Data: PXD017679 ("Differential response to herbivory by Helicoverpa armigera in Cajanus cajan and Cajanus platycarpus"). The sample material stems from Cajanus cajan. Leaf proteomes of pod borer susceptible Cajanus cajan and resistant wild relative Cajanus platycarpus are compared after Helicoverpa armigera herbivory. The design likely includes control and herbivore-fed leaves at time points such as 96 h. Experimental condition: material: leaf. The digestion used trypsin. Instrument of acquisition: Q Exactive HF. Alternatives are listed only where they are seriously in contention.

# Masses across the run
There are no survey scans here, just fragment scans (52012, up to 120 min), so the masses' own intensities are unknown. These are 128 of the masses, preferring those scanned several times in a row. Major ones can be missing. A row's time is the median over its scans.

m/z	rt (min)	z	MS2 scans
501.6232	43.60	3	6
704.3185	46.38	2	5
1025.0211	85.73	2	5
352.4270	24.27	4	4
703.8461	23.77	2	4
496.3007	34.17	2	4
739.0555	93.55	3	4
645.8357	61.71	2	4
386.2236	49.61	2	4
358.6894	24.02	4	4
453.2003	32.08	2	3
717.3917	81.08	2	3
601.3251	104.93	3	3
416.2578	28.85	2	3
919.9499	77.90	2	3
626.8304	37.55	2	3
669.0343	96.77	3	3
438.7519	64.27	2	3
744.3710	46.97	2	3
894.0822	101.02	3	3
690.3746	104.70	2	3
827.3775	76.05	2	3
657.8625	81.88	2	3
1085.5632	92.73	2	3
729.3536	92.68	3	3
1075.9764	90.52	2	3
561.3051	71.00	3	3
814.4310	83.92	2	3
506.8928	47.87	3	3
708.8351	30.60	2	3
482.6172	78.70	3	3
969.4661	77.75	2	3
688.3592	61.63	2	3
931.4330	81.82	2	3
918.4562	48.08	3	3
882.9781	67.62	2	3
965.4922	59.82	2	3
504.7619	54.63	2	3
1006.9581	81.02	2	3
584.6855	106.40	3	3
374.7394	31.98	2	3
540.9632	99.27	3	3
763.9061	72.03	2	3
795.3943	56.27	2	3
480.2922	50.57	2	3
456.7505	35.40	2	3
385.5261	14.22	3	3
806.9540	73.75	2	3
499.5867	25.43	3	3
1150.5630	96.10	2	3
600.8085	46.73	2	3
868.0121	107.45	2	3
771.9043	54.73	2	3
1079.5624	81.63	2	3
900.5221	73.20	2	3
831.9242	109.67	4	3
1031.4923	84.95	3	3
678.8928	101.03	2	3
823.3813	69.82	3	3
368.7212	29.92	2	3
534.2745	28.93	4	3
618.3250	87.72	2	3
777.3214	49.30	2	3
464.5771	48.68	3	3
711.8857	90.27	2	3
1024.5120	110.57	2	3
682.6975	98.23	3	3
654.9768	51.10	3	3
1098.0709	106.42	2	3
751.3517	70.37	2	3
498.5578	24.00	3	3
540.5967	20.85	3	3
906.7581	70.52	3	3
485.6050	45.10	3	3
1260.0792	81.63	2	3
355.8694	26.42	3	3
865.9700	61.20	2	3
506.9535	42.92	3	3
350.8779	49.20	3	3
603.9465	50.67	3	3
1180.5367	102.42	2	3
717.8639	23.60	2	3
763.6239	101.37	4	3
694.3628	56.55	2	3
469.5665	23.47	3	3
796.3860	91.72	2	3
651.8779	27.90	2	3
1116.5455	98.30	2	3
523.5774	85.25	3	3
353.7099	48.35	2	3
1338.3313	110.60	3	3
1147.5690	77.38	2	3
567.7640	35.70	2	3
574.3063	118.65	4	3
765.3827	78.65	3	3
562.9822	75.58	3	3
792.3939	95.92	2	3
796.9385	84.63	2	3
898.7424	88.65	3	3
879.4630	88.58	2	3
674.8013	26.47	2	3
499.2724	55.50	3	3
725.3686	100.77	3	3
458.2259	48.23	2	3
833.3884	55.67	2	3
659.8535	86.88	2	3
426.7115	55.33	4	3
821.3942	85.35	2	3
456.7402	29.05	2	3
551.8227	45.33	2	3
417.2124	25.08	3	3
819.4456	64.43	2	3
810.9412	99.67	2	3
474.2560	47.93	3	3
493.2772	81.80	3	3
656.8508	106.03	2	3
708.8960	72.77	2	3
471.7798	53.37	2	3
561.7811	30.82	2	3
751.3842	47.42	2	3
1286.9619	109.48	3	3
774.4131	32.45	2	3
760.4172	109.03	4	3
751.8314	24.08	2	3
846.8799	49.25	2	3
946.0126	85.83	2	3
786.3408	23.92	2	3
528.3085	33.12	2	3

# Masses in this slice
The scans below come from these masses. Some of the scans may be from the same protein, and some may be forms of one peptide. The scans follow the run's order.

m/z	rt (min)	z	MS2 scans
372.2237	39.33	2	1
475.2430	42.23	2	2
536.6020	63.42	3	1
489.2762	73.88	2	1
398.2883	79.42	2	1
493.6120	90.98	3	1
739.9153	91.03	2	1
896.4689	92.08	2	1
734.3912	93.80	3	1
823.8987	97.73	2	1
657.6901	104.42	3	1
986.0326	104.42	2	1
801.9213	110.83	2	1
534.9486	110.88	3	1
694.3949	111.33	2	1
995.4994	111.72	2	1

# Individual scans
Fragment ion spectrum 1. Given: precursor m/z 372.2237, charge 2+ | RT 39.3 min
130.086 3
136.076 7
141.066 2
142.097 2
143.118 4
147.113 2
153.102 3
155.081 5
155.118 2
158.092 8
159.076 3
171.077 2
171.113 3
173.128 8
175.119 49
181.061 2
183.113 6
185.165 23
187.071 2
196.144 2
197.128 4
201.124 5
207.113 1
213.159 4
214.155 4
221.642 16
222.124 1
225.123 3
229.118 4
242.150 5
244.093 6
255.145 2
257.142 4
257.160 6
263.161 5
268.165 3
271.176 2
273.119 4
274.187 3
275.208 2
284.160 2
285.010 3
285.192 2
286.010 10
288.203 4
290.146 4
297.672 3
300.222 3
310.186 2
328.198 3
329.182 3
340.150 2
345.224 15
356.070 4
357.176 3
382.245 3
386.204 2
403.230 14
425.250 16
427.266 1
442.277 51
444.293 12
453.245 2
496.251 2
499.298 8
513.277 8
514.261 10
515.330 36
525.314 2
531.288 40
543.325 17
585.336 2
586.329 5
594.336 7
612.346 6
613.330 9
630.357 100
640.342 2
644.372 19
Proposed sequence: ISTPGLR - 98%
From: Small ribosomal subunit protein uS8c (rps8, A0A1D8DAT7)
Fragment assignments: y1 = 175.119, y2 = 288.203, y3 = 345.224, y4 = 442.277, y4^2+ = 221.642, y5 = 543.325, y6 = 630.357, b2 = 201.124, y1-NH3 = 158.092, y2-NH3 = 271.176, y3-NH3 = 328.198, y4-NH3 = 425.250, y5-H2O = 525.314, y5-H2O^2+ = 263.161, y6-H2O = 612.346, y6-NH3 = 613.330, b2-H2O = 183.113, b3-H2O = 284.160, a2 = 173.128, internal-GL-CO = 143.118, internal-PG = 155.081, internal-GL = 171.113, internal-PGL = 268.165

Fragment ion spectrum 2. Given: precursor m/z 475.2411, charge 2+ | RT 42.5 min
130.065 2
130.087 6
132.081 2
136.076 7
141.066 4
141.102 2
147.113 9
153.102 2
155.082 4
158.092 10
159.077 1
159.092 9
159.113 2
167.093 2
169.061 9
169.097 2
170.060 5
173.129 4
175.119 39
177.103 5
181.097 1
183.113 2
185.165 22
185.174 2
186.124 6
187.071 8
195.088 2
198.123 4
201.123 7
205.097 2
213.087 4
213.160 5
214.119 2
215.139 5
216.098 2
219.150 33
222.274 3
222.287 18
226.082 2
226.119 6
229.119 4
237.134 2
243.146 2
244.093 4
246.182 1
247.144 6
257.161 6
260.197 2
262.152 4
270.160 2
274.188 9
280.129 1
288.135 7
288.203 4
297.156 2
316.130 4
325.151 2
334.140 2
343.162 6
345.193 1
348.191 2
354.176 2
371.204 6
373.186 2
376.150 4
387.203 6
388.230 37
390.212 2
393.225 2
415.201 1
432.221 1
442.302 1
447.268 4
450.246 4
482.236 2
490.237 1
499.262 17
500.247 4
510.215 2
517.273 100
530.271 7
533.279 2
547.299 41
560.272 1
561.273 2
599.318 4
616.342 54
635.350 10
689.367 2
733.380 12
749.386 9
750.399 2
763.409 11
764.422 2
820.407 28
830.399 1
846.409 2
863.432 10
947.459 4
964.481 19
Proposed sequence: EGFVENVR - 99%
From: Small ribosomal subunit protein uS8c (rps8, A0A1D8DAT7)
Fragment assignments: y1 = 175.119, y2 = 274.188, y3 = 388.230, y4 = 517.273, y5 = 616.342, y6 = 763.409, b2 = 187.071, b3 = 334.140, y1-NH3 = 158.092, y2-NH3 = 257.161, y3-NH3 = 371.204, y4-H2O = 499.262, y4-NH3 = 500.247, y5-NH3 = 599.318, b2-H2O = 169.061, b3-H2O = 316.130, b4-H2O = 415.201, a2 = 159.077, internal-GF-CO = 177.103, internal-NV-CO = 186.124, internal-VE-CO = 201.123, internal-GF = 205.097, internal-NV = 214.119, internal-EN-CO = 216.098, internal-FV-CO = 219.150, internal-EN-H2O = 226.082, internal-VE = 229.119, internal-EN = 244.093, internal-FV = 247.144, internal-VEN-H2O = 325.151, internal-VEN = 343.162

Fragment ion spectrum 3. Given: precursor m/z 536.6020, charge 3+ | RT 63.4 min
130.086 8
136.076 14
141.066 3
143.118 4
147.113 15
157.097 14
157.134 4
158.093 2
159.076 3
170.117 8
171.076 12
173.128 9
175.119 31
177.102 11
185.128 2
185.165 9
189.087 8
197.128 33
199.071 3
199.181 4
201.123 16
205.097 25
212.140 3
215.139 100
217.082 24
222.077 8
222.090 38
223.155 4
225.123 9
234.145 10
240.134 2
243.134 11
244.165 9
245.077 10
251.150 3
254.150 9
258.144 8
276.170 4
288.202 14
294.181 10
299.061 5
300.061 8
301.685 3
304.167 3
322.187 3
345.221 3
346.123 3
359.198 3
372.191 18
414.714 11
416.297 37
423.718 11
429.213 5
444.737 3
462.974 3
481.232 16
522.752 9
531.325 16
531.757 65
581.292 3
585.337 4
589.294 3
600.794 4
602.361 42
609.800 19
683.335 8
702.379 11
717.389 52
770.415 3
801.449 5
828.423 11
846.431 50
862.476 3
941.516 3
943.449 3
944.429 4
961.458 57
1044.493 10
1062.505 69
Proposed sequence: EIFGVTDEDADKLR - 99%
From: Armadillo-like repeats domain-containing protein (KK1_032650, A0A151RTB2)
Fragment assignments: y1 = 175.119, y2 = 288.202, y3 = 416.297, y4 = 531.325, y5 = 602.361, y5^2+ = 301.685, y6 = 717.389, y6^2+ = 359.198, y7 = 846.431, y7^2+ = 423.718, y8 = 961.458, y8^2+ = 481.232, y9 = 1062.505, y9^2+ = 531.757, y10^2+ = 581.292, y11^2+ = 609.800, y12^2+ = 683.335, b2 = 243.134, y1-NH3 = 158.093, y5-NH3 = 585.337, y7-H2O = 828.423, y7-H2O^2+ = 414.714, y8-H2O = 943.449, y8-NH3 = 944.429, y9-H2O = 1044.493, y9-H2O^2+ = 522.752, y11-H2O^2+ = 600.794, b2-H2O = 225.123, b3-H2O = 372.191, b4-H2O = 429.213, a2 = 215.139, internal-GV = 157.097, internal-VT-CO = 173.128, internal-FG-CO = 177.102, internal-TD-CO = 189.087, internal-TD-H2O = 199.071, internal-VT = 201.123, internal-FG = 205.097, internal-TD = 217.082, internal-GVT-H2O = 240.134, internal-DE = 245.077, internal-GVT = 258.144, internal-FGV = 304.167, internal-TDE = 346.123

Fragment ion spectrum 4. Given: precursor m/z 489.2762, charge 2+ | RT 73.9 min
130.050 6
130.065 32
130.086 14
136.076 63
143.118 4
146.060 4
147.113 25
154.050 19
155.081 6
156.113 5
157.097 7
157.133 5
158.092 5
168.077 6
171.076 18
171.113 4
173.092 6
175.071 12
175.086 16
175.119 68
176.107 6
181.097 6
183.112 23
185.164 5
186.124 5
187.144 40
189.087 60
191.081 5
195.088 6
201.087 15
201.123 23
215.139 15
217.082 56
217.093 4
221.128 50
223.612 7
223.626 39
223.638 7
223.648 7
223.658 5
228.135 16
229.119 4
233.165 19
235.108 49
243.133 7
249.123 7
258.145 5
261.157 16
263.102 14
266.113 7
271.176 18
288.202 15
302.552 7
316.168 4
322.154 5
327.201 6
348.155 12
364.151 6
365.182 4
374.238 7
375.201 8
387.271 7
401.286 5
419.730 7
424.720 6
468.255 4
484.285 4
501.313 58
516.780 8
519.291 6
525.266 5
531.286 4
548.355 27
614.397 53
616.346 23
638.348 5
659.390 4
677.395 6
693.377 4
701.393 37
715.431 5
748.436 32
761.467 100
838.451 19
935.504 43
Proposed sequence: SEFLNVLR - 95%
From: Peptidase S9 prolyl oligopeptidase catalytic domain-containing protein (KK1_011370, A0A151TDL4)
Fragment assignments: y1 = 175.119, y2 = 288.202, y3 = 387.271, y4 = 501.313, y5 = 614.397, y6 = 761.467, b2 = 217.082, b3 = 364.151, y1-NH3 = 158.092, y2-NH3 = 271.176, y4-NH3 = 484.285, a2 = 189.087, internal-LNV = 327.201, internal-FLN = 375.201

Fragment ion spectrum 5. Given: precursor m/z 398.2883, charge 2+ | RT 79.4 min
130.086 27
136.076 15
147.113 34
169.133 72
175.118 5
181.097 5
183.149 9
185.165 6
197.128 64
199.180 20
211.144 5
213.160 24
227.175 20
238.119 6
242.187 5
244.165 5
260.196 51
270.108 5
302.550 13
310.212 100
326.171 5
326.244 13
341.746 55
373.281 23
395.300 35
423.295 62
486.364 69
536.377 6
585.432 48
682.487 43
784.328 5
Proposed sequence: LPVLILK - 99%
From: Peptidase S9 prolyl oligopeptidase catalytic domain-containing protein (KK1_011370, A0A151TDL4)
Fragment assignments: y1 = 147.113, y2 = 260.196, y3 = 373.281, y4 = 486.364, y5 = 585.432, y6 = 682.487, y6^2+ = 341.746, b2 = 211.144, b3 = 310.212, b4 = 423.295, b5 = 536.377, y1-NH3 = 130.086, y2-H2O = 242.187, a2 = 183.149, a4 = 395.300, internal-PV-CO = 169.133, internal-VL-CO = 185.165, internal-PV = 197.128, internal-LI-CO = 199.180, internal-VL = 213.160, internal-LI = 227.175, internal-VLI = 326.244

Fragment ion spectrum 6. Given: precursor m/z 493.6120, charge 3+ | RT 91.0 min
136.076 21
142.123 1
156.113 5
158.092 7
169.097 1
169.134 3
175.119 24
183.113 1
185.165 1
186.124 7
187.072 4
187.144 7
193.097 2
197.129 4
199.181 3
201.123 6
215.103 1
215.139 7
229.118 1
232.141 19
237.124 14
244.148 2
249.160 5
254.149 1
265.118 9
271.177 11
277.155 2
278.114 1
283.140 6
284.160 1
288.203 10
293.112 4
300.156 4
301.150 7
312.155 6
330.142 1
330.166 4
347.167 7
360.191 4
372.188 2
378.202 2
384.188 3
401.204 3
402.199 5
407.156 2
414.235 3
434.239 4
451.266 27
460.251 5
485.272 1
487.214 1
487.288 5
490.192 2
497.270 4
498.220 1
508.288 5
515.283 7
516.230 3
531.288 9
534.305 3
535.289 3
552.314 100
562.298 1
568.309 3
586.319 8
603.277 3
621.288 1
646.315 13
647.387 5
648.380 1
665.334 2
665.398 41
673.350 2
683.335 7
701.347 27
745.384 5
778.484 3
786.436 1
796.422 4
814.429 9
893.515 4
Proposed sequence: GKDTIADIITYIR - 99%
From: Small ribosomal subunit protein uS8c (rps8, A0A1D8DAT7)
Fragment assignments: y1 = 175.119, y2 = 288.203, y3 = 451.266, y4 = 552.314, y5 = 665.398, y6 = 778.484, y7 = 893.515, b2 = 186.124, b3 = 301.150, b4 = 402.199, b5 = 515.283, b6 = 586.319, b7 = 701.347, b8 = 814.429, y1-NH3 = 158.092, y2-NH3 = 271.177, y3-NH3 = 434.239, y4-H2O = 534.305, y4-NH3 = 535.289, y5-H2O = 647.387, b2-NH3 = 169.097, b3-H2O = 283.140, b4-H2O = 384.188, b5-H2O = 497.270, b6-H2O = 568.309, b7-H2O = 683.335, b8-H2O = 796.422, a5 = 487.288, a7 = 673.350, a8 = 786.436, internal-AD = 187.072, internal-TI-CO = 187.144, internal-TI-H2O = 197.129, internal-DI-CO = 201.123, internal-TI = 215.139, internal-DI = 229.118, internal-TY-CO = 237.124, internal-YI-CO = 249.160, internal-TY = 265.118, internal-YI = 277.155, internal-IAD = 300.156, internal-DTI-H2O = 312.155, internal-DTI = 330.166, internal-ITY-H2O = 360.191, internal-ITY = 378.202, internal-DTIA = 401.204, imm. Y = 136.076
Apparently also in the isolation window: GGYEITIVDALDGR, charge 3, m/z 493.59; its peaks: y2 = 232.141, b3 = 278.114, y3 = 347.167, b4 = 407.156, y4 = 460.251, y5 = 531.288, b6 = 621.288, y6 = 646.315, y7 = 745.384

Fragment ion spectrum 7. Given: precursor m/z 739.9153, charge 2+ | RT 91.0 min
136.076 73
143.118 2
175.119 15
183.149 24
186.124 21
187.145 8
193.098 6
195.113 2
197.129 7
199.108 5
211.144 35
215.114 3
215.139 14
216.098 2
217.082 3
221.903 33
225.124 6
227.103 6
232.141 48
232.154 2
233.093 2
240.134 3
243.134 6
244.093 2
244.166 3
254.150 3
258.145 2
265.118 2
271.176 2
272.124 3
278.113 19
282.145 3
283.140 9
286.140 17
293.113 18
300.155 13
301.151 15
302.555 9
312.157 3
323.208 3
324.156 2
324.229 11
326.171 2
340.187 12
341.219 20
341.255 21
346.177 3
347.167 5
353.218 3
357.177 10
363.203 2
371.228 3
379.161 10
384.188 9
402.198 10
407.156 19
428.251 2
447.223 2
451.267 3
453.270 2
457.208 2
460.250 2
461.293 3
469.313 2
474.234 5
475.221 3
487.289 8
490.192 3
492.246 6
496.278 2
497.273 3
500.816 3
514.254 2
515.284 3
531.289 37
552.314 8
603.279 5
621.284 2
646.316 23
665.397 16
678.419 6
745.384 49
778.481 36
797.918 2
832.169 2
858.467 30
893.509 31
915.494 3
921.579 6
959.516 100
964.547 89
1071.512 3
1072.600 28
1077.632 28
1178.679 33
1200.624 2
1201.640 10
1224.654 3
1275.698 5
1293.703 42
Same neutral mass as scan 6, at another charge and at about the same time. Shared peaks include that scan's b4, b5, y1, y3, y4, y5, y6 and y7.
Proposed sequence: GKDTIADIITYIR - 99%
From: Small ribosomal subunit protein uS8c (rps8, A0A1D8DAT7)
Fragment assignments: y1 = 175.119, y3 = 451.267, y4 = 552.314, y5 = 665.397, y6 = 778.481, y7 = 893.509, y8 = 964.547, y9 = 1077.632, y10 = 1178.679, y11 = 1293.703, b2 = 186.124, b3 = 301.151, b4 = 402.198, b5 = 515.284, y2-NH3 = 271.176, y11-H2O = 1275.698, b3-H2O = 283.140, b4-H2O = 384.188, b5-H2O = 497.273, a5 = 487.289, internal-IAD = 300.155, imm. Y = 136.076
Apparently also in the isolation window: GGYEITIVDALDGR, charge 2, m/z 739.88; its peaks: y2 = 232.141, b3 = 278.113, y3 = 347.167, b4 = 407.156, y4 = 460.250, y5 = 531.289, b6 = 621.284, y6 = 646.316, y7 = 745.384, y8 = 858.467, y9 = 959.516, y10 = 1072.600, y11 = 1201.640

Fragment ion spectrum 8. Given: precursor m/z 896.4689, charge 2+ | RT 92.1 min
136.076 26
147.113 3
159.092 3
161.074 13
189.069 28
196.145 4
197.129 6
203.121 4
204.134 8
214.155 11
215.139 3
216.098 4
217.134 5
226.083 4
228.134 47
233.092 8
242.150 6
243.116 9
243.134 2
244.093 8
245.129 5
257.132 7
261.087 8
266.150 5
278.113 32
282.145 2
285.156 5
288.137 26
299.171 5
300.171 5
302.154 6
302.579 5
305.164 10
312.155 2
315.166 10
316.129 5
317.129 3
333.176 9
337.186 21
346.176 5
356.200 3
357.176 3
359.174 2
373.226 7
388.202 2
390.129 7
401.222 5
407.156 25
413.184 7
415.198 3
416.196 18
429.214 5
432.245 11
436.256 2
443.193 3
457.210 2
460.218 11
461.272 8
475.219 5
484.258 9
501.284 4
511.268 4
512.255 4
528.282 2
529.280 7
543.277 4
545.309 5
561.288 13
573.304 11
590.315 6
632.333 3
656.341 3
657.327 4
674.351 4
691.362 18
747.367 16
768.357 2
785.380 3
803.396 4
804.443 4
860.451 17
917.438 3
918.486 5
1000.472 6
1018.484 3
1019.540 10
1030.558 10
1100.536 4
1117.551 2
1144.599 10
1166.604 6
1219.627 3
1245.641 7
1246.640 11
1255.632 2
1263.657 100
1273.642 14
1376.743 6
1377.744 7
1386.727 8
Proposed sequence: GMVQIPFTNITENTVK - 99%
From: Small ribosomal subunit protein uS8c (rps8, A0A1D8DAT7)
Fragment assignments: y1 = 147.113, y4 = 461.272, y5 = 590.315, y6 = 691.362, y7 = 804.443, y8 = 918.486, y9 = 1019.540, y10 = 1166.604, y11 = 1263.657, y11^2+ = 632.333, y12 = 1376.743, b2 = 189.069, b3 = 288.137, b4 = 416.196, b5 = 529.280, y11-H2O = 1245.641, y11-NH3 = 1246.640, b5-H2O = 511.268, b5-NH3 = 512.255, a2 = 161.074, a4 = 388.202, a5 = 501.284, internal-NTV = 315.166, internal-PFT = 346.176, internal-MVQ = 359.174, internal-PFTN = 460.218, internal-PFTNI = 573.304, internal-PFTNIT = 674.351, y12 13C = 1377.744
Apparently also in the isolation window: YNEIENGILWEVEGK, charge 2, m/z 896.94; its peaks: y2 = 204.134, b2 = 278.113, y3 = 333.176, b3 = 407.156, y4 = 432.245, y5 = 561.288, y6 = 747.367, y7 = 860.451, y9 = 1030.558, y10 = 1144.599, y11 = 1273.642, y12 = 1386.727

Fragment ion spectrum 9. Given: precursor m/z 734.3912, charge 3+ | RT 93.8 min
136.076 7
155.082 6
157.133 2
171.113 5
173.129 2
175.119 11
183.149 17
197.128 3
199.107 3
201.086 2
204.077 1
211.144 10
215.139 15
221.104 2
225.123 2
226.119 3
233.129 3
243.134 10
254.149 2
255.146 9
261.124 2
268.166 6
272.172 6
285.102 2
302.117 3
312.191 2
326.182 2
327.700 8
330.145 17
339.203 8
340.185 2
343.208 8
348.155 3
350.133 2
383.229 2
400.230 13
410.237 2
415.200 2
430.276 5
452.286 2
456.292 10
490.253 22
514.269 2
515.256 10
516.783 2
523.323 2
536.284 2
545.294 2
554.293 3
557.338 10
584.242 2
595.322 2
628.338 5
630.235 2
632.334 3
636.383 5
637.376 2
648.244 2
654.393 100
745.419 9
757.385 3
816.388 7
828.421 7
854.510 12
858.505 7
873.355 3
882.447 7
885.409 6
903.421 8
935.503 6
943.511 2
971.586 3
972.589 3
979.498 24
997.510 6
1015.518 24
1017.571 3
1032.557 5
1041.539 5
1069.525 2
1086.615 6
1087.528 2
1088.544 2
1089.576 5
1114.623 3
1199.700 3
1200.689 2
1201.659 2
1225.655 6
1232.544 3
Proposed sequence: IAPGLASQFDSPYSIPTIAPR - 99%
From: Peptidase S9 prolyl oligopeptidase catalytic domain-containing protein (KK1_011370, A0A151TDL4)
Fragment assignments: y1 = 175.119, y2 = 272.172, y3 = 343.208, y4 = 456.292, y5 = 557.338, y6 = 654.393, y6^2+ = 327.700, y8 = 854.510, y9 = 1017.571, y10 = 1114.623, y11 = 1201.659, b4 = 339.203, b5 = 452.286, b6 = 523.323, y2-NH3 = 255.146, y3-NH3 = 326.182, y6-H2O = 636.383, b11-H2O = 1069.525, a2 = 157.133, internal-APG = 226.119, internal-PGL = 268.166, internal-IPT = 312.191, internal-SPY-H2O = 330.145, internal-SPY = 348.155, internal-FDS = 350.133, internal-PTIA = 383.229, internal-PGLASQ = 554.293, imm. Y = 136.076

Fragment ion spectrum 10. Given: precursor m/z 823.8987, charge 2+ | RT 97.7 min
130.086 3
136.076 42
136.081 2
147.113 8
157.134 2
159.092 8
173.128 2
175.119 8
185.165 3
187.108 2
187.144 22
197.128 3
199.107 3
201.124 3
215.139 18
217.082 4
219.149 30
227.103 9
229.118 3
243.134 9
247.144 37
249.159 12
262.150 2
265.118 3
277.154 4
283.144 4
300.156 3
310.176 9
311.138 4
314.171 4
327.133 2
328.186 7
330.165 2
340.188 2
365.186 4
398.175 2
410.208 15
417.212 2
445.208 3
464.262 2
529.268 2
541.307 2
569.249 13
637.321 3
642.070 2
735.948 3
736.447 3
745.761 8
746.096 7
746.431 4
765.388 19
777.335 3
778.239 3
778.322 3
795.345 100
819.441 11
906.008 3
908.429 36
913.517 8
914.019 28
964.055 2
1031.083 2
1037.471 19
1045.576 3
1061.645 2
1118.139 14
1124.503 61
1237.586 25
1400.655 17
Proposed sequence: VFYLSELPEFC[+57.0215]SR - 99%
From: Armadillo-like repeats domain-containing protein (KK1_032650, A0A151RTB2)
Fragment assignments: y1 = 175.119, y2 = 262.150, y4 = 569.249, y6 = 795.345, y6^2+ = 398.175, y7 = 908.429, y8 = 1037.471, y9 = 1124.503, y10 = 1237.586, y11 = 1400.655, b2 = 247.144, b3 = 410.208, y6-H2O = 777.335, y6-NH3 = 778.322, a2 = 219.149, internal-LS-CO = 173.128, internal-PE-CO = 199.107, internal-LS = 201.124, internal-EL-CO = 215.139, internal-SE = 217.082, internal-PE = 227.103, internal-EL = 243.134, internal-YL-CO = 249.159, internal-YL = 277.154, internal-FY-CO = 283.144, internal-FY = 311.138, internal-LSE = 330.165, internal-ELP = 340.188, imm. Y = 136.076

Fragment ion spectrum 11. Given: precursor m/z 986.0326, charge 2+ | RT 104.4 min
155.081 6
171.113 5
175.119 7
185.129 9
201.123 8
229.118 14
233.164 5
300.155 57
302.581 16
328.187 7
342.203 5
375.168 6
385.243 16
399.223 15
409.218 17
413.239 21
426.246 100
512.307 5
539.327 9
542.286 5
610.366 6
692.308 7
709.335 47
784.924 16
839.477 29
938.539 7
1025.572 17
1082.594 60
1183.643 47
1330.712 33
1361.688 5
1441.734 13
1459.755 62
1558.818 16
Proposed sequence: ALDLVEFTGSVTQAIPGPR - 99%
From: Armadillo-like repeats domain-containing protein (KK1_032650, A0A151RTB2)
Fragment assignments: y1 = 175.119, y4 = 426.246, y5 = 539.327, y6 = 610.366, y8 = 839.477, y9 = 938.539, y10 = 1025.572, y11 = 1082.594, y12 = 1183.643, y13 = 1330.712, y14 = 1459.755, y15 = 1558.818, b2 = 185.129, b3 = 300.155, b4 = 413.239, b5 = 512.307, b13 = 1361.688, y4-NH3 = 409.218, y14-H2O = 1441.734, a4 = 385.243, internal-PG = 155.081, internal-VT = 201.123, internal-LD = 229.118, internal-DLV = 328.187, internal-LDL = 342.203

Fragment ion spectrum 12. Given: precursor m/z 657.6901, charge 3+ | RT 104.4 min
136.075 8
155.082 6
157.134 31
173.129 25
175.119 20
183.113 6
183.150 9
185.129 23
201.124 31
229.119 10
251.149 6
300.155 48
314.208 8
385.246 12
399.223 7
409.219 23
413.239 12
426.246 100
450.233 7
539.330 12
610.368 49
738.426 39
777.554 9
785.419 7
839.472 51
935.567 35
Same neutral mass as scan 11, at another charge and at about the same time. Shared peaks include scan 11's b2, b3, b4, y1, y4, y5, y6 and y8.
Proposed sequence: ALDLVEFTGSVTQAIPGPR - 99%
From: Armadillo-like repeats domain-containing protein (KK1_032650, A0A151RTB2)
Fragment assignments: y1 = 175.119, y4 = 426.246, y5 = 539.330, y6 = 610.368, y7 = 738.426, y8 = 839.472, b2 = 185.129, b3 = 300.155, b4 = 413.239, y4-NH3 = 409.219, a2 = 157.134, a4 = 385.246, internal-PG = 155.082, internal-VT-CO = 173.129, internal-VT-H2O = 183.113, internal-VT = 201.124, internal-LD = 229.119

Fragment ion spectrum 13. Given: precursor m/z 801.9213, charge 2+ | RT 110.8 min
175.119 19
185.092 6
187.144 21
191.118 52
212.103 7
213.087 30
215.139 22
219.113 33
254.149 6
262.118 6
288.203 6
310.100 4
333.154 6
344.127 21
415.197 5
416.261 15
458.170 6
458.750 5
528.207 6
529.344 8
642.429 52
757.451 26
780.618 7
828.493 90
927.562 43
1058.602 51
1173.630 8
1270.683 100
Proposed sequence: AFNPDMVADLIQLR - 99%
From: Armadillo-like repeats domain-containing protein (KK1_032650, A0A151RTB2)
Fragment assignments: y1 = 175.119, y2 = 288.203, y3 = 416.261, y4 = 529.344, y5 = 642.429, y6 = 757.451, y7 = 828.493, y8 = 927.562, y9 = 1058.602, y10 = 1173.630, y11 = 1270.683, b2 = 219.113, b3 = 333.154, b5-NH3 = 528.207, a2 = 191.118, internal-PD-CO = 185.092, internal-NP = 212.103, internal-PD = 213.087, internal-FN = 262.118, internal-PDM = 344.127, internal-NPDM = 458.170

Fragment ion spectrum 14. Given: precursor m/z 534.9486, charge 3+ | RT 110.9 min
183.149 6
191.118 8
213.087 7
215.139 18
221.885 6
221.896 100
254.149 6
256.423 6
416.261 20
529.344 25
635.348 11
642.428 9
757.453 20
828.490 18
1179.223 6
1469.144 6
Same neutral mass as scan 13, in a different charge state and at about the same time. Shared peaks include scan 13's y3, y4, y5, y6 and y7.
Proposed sequence: AFNPDMVADLIQLR - 90%
From: Armadillo-like repeats domain-containing protein (KK1_032650, A0A151RTB2)
Fragment assignments: y3 = 416.261, y4 = 529.344, y5 = 642.428, y6 = 757.453, y7 = 828.490, a2 = 191.118

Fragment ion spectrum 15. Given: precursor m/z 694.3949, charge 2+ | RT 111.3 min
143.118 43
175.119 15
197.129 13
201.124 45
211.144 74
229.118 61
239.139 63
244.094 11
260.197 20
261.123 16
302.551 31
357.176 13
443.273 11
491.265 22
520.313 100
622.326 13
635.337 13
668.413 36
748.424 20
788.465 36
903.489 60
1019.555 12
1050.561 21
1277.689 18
Proposed sequence: none found

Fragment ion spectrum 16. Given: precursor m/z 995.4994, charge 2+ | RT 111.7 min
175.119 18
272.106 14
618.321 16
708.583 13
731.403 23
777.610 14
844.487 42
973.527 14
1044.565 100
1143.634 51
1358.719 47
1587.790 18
Proposed sequence: ASMLNDSQVAEILNEISR - 99%
From: Armadillo-like repeats domain-containing protein (KK1_032650, A0A151RTB2)
Fragment assignments: y1 = 175.119, y5 = 618.321, y6 = 731.403, y7 = 844.487, y8 = 973.527, y9 = 1044.565, y10 = 1143.634, y12 = 1358.719, y14 = 1587.790, b3-H2O = 272.106

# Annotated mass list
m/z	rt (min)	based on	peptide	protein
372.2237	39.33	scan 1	ISTPGLR	rps8
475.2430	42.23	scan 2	EGFVENVR	rps8
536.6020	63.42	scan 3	EIFGVTDEDADKLR	Armadillo-like repeats domain-containing protein (A0A151RTB2)
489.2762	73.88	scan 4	SEFLNVLR	Peptidase S9 prolyl oligopeptidase catalytic domain-containing protein (A0A151TDL4)
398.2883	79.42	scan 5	LPVLILK	Peptidase S9 prolyl oligopeptidase catalytic domain-containing protein (A0A151TDL4)
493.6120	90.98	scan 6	GKDTIADIITYIR	rps8
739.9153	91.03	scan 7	GKDTIADIITYIR	rps8
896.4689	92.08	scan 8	GMVQIPFTNITENTVK	rps8
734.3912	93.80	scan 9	IAPGLASQFDSPYSIPTIAPR	Peptidase S9 prolyl oligopeptidase catalytic domain-containing protein (A0A151TDL4)
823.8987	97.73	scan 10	VFYLSELPEFC[+57.0215]SR	Armadillo-like repeats domain-containing protein (A0A151RTB2)
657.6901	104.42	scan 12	ALDLVEFTGSVTQAIPGPR	Armadillo-like repeats domain-containing protein (A0A151RTB2)
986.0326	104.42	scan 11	ALDLVEFTGSVTQAIPGPR	Armadillo-like repeats domain-containing protein (A0A151RTB2)
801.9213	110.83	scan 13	AFNPDMVADLIQLR	Armadillo-like repeats domain-containing protein (A0A151RTB2)
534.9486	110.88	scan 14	AFNPDMVADLIQLR	Armadillo-like repeats domain-containing protein (A0A151RTB2)
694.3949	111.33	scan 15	unknown	-
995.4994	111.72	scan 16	ASMLNDSQVAEILNEISR	Armadillo-like repeats domain-containing protein (A0A151RTB2)

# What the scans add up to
- Scans 1, 2, 6, 7 and 8: 4 peptides of Small ribosomal subunit protein uS8c (rps8, A0A1D8DAT7). These scans cover residues 2-14, 22-37, 42-49 and 82-88 of its 134 residues.
- Scans 3, 10, 11, 12, 13, 14 and 16: 5 peptides of Armadillo-like repeats domain-containing protein (KK1_032650, A0A151RTB2). These scans cover residues 80-98, 194-207, 209-226, 260-272 and 280-293 of its 326 residues.
- Scans 4, 5 and 9: 3 peptides of Peptidase S9 prolyl oligopeptidase catalytic domain-containing protein (KK1_011370, A0A151TDL4). These scans cover residues 16-23, 90-96 and 274-294 of its 375 residues.